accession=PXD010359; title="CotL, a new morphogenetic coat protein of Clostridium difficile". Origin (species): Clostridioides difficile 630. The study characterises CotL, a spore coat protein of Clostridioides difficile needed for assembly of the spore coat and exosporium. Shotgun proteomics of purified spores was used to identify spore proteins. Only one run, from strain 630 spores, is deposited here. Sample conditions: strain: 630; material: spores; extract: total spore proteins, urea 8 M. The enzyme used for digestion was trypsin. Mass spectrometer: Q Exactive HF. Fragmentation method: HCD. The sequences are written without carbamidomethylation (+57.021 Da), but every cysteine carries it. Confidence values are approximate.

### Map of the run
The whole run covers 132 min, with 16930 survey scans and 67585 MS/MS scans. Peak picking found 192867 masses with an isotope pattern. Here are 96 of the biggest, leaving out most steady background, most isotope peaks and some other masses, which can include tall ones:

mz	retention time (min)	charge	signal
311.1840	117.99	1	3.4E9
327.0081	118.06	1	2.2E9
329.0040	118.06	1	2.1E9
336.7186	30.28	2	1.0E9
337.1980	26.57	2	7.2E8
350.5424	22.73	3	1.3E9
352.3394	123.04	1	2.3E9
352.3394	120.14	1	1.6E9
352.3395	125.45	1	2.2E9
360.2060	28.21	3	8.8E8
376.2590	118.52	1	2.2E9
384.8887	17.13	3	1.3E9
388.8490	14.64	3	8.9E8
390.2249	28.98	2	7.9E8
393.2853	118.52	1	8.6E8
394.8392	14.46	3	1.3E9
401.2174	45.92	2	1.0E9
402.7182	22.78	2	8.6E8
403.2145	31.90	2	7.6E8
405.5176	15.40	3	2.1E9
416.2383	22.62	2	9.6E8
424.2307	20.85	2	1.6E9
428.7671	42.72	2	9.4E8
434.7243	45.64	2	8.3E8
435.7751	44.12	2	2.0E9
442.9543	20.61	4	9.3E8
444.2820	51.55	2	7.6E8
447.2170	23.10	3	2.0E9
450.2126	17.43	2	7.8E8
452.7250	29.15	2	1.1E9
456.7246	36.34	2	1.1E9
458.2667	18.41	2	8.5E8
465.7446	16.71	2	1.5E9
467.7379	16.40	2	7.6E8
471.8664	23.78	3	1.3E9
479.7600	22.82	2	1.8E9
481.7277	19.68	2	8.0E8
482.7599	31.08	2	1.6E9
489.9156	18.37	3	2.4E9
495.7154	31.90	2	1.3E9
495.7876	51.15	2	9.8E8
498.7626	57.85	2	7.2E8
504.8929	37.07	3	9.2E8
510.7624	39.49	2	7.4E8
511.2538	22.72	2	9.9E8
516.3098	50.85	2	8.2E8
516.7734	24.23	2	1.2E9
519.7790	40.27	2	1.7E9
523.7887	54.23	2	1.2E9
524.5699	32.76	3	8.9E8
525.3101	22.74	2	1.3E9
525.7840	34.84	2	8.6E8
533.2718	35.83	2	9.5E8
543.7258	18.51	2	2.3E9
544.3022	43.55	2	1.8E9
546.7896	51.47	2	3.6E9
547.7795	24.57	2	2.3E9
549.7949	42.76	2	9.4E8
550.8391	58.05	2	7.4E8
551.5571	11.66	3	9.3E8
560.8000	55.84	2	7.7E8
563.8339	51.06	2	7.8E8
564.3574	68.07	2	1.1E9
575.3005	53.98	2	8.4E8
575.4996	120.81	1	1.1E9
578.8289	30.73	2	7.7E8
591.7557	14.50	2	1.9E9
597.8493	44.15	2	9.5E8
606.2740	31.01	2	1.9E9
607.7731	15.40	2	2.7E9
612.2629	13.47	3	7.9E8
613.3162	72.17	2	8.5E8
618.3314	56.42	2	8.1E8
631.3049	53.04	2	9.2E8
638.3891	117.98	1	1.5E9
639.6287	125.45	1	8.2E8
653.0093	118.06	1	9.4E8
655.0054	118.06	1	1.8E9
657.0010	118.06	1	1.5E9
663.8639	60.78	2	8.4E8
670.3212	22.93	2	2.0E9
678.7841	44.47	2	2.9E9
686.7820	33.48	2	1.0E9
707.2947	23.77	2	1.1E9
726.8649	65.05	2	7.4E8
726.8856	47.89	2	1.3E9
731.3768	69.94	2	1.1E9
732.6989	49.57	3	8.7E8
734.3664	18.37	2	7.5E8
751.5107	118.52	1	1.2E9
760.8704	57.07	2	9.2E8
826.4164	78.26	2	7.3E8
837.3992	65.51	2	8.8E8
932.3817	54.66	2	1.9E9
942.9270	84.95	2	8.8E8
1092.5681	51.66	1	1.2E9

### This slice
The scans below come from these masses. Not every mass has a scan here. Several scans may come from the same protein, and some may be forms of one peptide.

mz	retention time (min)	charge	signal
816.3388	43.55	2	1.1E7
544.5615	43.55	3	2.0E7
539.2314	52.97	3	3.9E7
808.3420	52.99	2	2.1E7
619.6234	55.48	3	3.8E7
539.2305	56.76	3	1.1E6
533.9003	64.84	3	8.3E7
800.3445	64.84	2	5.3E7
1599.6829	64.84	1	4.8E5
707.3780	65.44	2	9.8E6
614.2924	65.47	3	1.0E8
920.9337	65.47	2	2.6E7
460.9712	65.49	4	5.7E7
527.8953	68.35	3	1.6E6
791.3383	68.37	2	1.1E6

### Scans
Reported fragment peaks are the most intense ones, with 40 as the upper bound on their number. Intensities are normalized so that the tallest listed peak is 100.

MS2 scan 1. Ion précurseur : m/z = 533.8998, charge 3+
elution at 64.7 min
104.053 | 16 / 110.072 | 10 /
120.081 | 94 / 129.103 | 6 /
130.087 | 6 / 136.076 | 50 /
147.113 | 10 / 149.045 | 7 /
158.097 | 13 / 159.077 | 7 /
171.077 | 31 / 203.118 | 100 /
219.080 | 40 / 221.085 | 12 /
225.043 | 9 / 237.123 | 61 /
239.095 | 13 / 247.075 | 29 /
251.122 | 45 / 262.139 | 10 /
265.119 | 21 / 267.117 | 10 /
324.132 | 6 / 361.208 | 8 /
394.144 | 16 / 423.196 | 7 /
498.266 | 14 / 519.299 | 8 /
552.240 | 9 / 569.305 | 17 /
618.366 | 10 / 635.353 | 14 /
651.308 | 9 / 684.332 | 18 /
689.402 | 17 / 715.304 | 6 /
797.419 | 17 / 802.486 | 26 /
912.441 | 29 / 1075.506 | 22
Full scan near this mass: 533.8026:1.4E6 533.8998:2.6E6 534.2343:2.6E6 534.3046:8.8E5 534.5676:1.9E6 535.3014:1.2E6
Candidate: FMDMYDLDAHVDK
Chance of being right: 99%
Explained peaks:
immonium M 104.053
immonium H 110.072
immonium F 120.081
y1-H2O 129.103
y1-NH3 130.087
immonium Y 136.076
y1 147.113
int MD-CO 219.080
int MD 247.075
a2 251.122
y2 262.139
int DAH 324.132
y3 361.208
b3 394.144
int DAHV 423.196
y4 498.266
y5 569.305
y6 684.332
y7 797.419
y8 912.441
y9 1075.506
Probable second peptide in the scan: TYLAVAMAVK [z=2] - b2 265.119, y5 519.299, y6 618.366, y7 689.402, y8 802.486

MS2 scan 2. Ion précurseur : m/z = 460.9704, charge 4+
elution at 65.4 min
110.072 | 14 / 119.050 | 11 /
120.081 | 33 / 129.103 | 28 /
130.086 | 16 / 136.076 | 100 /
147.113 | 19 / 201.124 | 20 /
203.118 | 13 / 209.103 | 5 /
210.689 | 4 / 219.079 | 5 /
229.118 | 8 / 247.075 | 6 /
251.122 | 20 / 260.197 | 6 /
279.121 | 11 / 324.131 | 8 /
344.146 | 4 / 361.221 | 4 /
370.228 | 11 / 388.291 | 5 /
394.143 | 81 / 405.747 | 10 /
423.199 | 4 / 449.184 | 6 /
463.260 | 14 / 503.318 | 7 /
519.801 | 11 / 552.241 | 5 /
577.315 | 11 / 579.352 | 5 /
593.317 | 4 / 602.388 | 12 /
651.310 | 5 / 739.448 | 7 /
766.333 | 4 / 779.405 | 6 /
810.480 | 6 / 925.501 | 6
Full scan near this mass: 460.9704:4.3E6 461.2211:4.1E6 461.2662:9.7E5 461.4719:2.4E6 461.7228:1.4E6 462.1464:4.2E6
Relative to scan 1, the neutral mass is about 241.17 Da heavier. Recurring here: scan 1's b3 and y1. Moved by the same mass: that scan's y2 to 503.318 (y4 here), y3 to 602.388 (y5 here), y4 to 739.448 (y6 here), y5 to 810.480 (y7 here).
Candidate: FMDMYDLDAHVDKIK
Chance of being right: 99%
Explained peaks:
immonium H 110.072
immonium F 120.081
y1-H2O 129.103
y1-NH3 130.086
immonium Y 136.076
y1 147.113
int DL-CO 201.124
int AH 209.103
int MD-CO 219.079
int DL 229.118
int MD 247.075
a2 251.122
y2 260.197
b2 279.121
int DAH 324.131
int DLD 344.146
y6-H2O(2+) 361.221
y6(2+) 370.228
y3 388.291
b3 394.143
y7(2+) 405.747
int DAHV 423.199
y8(2+) 463.260
y4 503.318
y9(2+) 519.801
y10(2+) 577.315
y5 602.388
y6 739.448
y7 810.480

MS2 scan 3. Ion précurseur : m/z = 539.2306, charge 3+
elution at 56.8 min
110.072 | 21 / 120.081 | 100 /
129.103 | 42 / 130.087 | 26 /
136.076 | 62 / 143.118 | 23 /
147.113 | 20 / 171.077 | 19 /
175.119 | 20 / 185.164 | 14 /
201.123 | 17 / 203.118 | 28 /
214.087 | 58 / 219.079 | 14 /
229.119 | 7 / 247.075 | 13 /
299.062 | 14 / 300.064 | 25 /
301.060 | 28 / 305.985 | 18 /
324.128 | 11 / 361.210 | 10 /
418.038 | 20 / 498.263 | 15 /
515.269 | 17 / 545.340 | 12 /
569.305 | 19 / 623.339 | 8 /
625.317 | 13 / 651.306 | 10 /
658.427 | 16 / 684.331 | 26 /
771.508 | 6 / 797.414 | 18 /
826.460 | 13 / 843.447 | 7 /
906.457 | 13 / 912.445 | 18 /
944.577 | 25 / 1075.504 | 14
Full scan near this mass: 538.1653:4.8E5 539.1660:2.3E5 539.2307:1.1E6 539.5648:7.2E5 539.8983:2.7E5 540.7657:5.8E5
Compared with scan 1, this peptide measures about 15.99 Da heavier. The peaks in common include that scan's y1, y3, y4, y5, y6, y7, y8 and y9.
Candidate: FMDM(+15.99)YDLDAHVDK
Chance of being right: 55%
Could also be: FM(+15.99)DMYDLDAHVDK, probability 45%
Same sequence; the site is what is uncertain.
Explained peaks (first sequence):
immonium H 110.072
immonium F 120.081
y1-H2O 129.103
y1-NH3 130.087
immonium Y 136.076
y1 147.113
int DL-CO 201.123
int MD-CO 219.079
int DL 229.119
int MD 247.075
int DAH 324.128
y3 361.210
y4 498.263
y5 569.305
y6 684.331
y7 797.414
y8 912.445
y9 1075.504

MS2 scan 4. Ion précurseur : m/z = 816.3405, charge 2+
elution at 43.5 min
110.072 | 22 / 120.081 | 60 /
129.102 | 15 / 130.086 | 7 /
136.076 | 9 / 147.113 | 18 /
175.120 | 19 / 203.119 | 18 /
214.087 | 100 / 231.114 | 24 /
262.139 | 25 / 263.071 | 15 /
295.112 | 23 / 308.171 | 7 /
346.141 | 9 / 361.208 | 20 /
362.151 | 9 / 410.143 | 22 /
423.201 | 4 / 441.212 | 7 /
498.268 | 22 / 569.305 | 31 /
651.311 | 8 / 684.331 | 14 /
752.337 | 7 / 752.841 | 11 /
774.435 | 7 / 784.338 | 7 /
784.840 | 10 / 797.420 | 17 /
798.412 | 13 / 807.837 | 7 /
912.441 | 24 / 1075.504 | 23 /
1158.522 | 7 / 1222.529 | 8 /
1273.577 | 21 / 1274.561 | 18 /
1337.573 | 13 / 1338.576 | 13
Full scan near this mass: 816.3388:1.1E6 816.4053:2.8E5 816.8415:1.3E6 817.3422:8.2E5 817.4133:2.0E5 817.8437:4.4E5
Compared with scan 1, the neutral mass is about 31.99 Da heavier. The peaks in common include scan 1's y2, y3, y4, y5, y6, y7, y8 and y9.
Candidate: FM(+15.99)DM(+15.99)YDLDAHVDK
Chance of being right: 99%
Explained peaks:
immonium H 110.072
immonium F 120.081
y1-H2O 129.102
y1-NH3 130.086
immonium Y 136.076
y1 147.113
b2-CH4SO 231.114
y2 262.139
int M(+15.99)D 263.071
b2 295.112
int AHV 308.171
b3-CH4SO 346.141
y3 361.208
b3 410.143
int DAHV 423.201
y4 498.268
y5 569.305
y6 684.331
parent-CH4SO(2+) 784.338
parent-CH4SO(2+) 13C 784.840
y7 797.420
parent-NH3(2+) 807.837
y8 912.441
y9 1075.504
y10 1222.529
y11-CH4SO 1273.577
y11 1337.573
y11 13C 1338.576

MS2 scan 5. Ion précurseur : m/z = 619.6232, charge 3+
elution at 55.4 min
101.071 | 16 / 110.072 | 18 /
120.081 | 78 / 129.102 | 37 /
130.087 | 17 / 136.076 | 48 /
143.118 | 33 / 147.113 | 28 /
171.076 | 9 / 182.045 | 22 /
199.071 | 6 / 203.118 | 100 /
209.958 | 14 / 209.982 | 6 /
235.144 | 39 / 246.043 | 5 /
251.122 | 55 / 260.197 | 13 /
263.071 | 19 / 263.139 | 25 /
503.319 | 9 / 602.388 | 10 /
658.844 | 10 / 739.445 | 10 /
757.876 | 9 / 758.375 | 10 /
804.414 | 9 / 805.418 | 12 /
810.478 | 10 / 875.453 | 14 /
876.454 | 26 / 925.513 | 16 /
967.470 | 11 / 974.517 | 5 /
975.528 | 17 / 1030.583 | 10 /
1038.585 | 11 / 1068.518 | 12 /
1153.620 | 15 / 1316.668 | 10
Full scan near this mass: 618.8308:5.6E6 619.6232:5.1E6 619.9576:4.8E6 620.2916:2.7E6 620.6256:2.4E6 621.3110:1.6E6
Compared with scan 2, this peptide measures about 16.00 Da heavier. Shared peaks include scan 2's y1, y2, y4, y5, y6 and y7.
Candidate: FM(+15.99)DMYDLDAHVDKIK
Chance of being right: 50%
Could also be: FMDM(+15.99)YDLDAHVDKIK, probability 45%
Same sequence; the site is what is uncertain.
Explained peaks (first sequence):
immonium H 110.072
immonium F 120.081
y1-H2O 129.102
y1-NH3 130.087
immonium Y 136.076
y1 147.113
y2 260.197
y4 503.319
y5 602.388
y11(2+) 658.844
y6 739.445
y7 810.478
y8 925.513
y9 1038.585
y10 1153.620
y11 1316.668

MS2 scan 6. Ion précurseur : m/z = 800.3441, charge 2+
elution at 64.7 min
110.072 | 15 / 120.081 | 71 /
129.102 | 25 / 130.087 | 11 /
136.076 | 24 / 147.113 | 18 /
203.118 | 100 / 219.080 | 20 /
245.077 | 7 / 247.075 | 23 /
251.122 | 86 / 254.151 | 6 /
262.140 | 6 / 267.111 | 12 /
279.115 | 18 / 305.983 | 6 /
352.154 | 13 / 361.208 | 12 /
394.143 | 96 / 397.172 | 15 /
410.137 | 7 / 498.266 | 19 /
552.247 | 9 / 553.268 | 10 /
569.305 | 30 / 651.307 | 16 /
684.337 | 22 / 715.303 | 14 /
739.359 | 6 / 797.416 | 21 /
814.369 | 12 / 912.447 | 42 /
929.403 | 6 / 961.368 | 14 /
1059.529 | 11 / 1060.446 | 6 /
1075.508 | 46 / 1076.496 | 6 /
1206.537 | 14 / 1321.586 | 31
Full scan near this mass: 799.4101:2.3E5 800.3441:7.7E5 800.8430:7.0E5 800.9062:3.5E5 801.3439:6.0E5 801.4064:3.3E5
The same neutral mass as scan 1, in a different charge state and at about the same time. The peaks in common include that scan's y2, y3, y4, y5, y6, y7, y8 and y9.
Candidate: FMDMYDLDAHVDK
Chance of being right: 99%
Explained peaks:
immonium H 110.072
immonium F 120.081
y1-H2O 129.102
y1-NH3 130.087
immonium Y 136.076
y1 147.113
int MD-CO 219.080
int MD 247.075
a2 251.122
y2 262.140
b2 279.115
y3 361.208
b3 394.143
int DMY 410.137
y4 498.266
y5 569.305
y6 684.337
y7 797.416
y8 912.447
y9 1075.508
y10 1206.537
y11 1321.586

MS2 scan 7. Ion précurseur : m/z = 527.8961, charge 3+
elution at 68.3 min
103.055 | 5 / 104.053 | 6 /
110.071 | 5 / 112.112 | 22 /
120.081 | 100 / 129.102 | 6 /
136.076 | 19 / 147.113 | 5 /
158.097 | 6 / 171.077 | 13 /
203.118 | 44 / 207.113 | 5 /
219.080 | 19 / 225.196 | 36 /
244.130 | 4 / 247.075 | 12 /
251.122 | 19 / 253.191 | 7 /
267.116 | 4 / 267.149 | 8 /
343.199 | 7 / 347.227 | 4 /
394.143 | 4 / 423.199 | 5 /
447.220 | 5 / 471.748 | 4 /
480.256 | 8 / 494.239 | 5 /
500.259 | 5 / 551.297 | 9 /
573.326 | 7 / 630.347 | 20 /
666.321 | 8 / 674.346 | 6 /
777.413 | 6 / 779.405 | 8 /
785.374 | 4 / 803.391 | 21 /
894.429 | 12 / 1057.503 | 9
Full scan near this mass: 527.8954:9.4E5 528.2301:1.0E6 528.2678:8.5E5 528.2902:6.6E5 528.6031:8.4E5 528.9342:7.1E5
Against scan 6, this peptide measures about 18.01 Da lighter. Shared peaks include scan 6's b3 and y1. Shifted by that mass: that scan's y2 to 244.130, y3 to 343.199, y4 to 480.256, y5 to 551.297, y6 to 666.321.
Candidate: FMDMYDLDAHVD(-18.01)K
Chance of being right: 90%
Explained peaks:
immonium M 104.053
immonium H 110.071
immonium F 120.081
y1-H2O 129.102
immonium Y 136.076
y1 147.113
int MD-CO 219.080
y2 244.130
int MD 247.075
a2 251.122
y5-H2O(2+) 267.149
y3 343.199
b3 394.143
int DAHV 423.199
y4 480.256
y5 551.297
y6 666.321
y7 779.405
y8 894.429
y9 1057.503

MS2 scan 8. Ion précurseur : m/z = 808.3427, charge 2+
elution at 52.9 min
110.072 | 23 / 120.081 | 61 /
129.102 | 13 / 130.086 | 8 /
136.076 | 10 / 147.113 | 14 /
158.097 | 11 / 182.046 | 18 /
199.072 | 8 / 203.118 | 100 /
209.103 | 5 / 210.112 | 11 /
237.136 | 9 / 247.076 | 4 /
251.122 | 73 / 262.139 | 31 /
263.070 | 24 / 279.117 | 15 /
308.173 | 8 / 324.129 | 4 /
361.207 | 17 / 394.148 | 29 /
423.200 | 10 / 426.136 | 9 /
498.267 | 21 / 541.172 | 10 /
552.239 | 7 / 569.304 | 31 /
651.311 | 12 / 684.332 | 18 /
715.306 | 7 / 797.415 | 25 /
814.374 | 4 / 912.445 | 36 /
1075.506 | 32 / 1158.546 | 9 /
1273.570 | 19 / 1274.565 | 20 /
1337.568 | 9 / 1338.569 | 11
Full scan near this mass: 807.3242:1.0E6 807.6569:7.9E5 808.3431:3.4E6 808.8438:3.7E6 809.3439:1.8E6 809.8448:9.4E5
Against scan 4, the neutral mass is about 16.00 Da lighter. The peaks in common include that scan's y3, y4, y5, y6, y7, y8, y9 and y11. Shifted by that mass: that scan's b2 to 279.117.
Candidate: FMDM(+15.99)YDLDAHVDK
Chance of being right: 99%
Explained peaks:
immonium H 110.072
immonium F 120.081
y1-H2O 129.102
y1-NH3 130.086
immonium Y 136.076
y1 147.113
int AH 209.103
int HV 237.136
int MD 247.076
a2 251.122
y2 262.139
int DM(+15.99) 263.070
b2 279.117
int AHV 308.173
int DAH 324.129
y3 361.207
int DAHV 423.200
int DM(+15.99)Y 426.136
y4 498.267
y5 569.304
y6 684.332
y7 797.415
y8 912.445
y9 1075.506
y10-CH4SO 1158.546
y11-CH4SO 1273.570
y11-CH4SO 13C 1274.565
y11 1337.568
y11 13C 1338.569

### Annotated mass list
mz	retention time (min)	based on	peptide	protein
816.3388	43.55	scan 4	FM(+15.99)DM(+15.99)YDLDAHVDK	Aminotransferase (Q181R8)
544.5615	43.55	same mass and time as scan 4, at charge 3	FM(+15.99)DM(+15.99)YDLDAHVDK	Aminotransferase (Q181R8)
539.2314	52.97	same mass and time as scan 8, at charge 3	FMDM(+15.99)YDLDAHVDK	Aminotransferase (Q181R8)
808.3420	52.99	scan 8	FMDM(+15.99)YDLDAHVDK	Aminotransferase (Q181R8)
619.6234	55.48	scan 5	FM(+15.99)DMYDLDAHVDKIK (site uncertain)	Aminotransferase (Q181R8)
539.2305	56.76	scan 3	FMDM(+15.99)YDLDAHVDK (site uncertain)	Aminotransferase (Q181R8)
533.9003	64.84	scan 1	FMDMYDLDAHVDK	Aminotransferase (Q181R8)
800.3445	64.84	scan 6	FMDMYDLDAHVDK	Aminotransferase (Q181R8)
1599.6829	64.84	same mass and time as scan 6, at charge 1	FMDMYDLDAHVDK	Aminotransferase (Q181R8)
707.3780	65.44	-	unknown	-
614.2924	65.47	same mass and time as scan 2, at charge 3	FMDMYDLDAHVDKIK	Aminotransferase (Q181R8)
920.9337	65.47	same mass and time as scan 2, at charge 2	FMDMYDLDAHVDKIK	Aminotransferase (Q181R8)
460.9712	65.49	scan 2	FMDMYDLDAHVDKIK	Aminotransferase (Q181R8)
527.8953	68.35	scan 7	FMDMYDLDAHVD(-18.01)K	Aminotransferase (Q181R8)
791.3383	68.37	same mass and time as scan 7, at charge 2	FMDMYDLDAHVD(-18.01)K	Aminotransferase (Q181R8)

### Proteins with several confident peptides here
- Scans 1, 2, 3, 4, 5, 6, 7 and 8: 2 peptides of Aminotransferase (CD630_36640, Q181R8). These scans cover residues 280-294 of its 398 residues.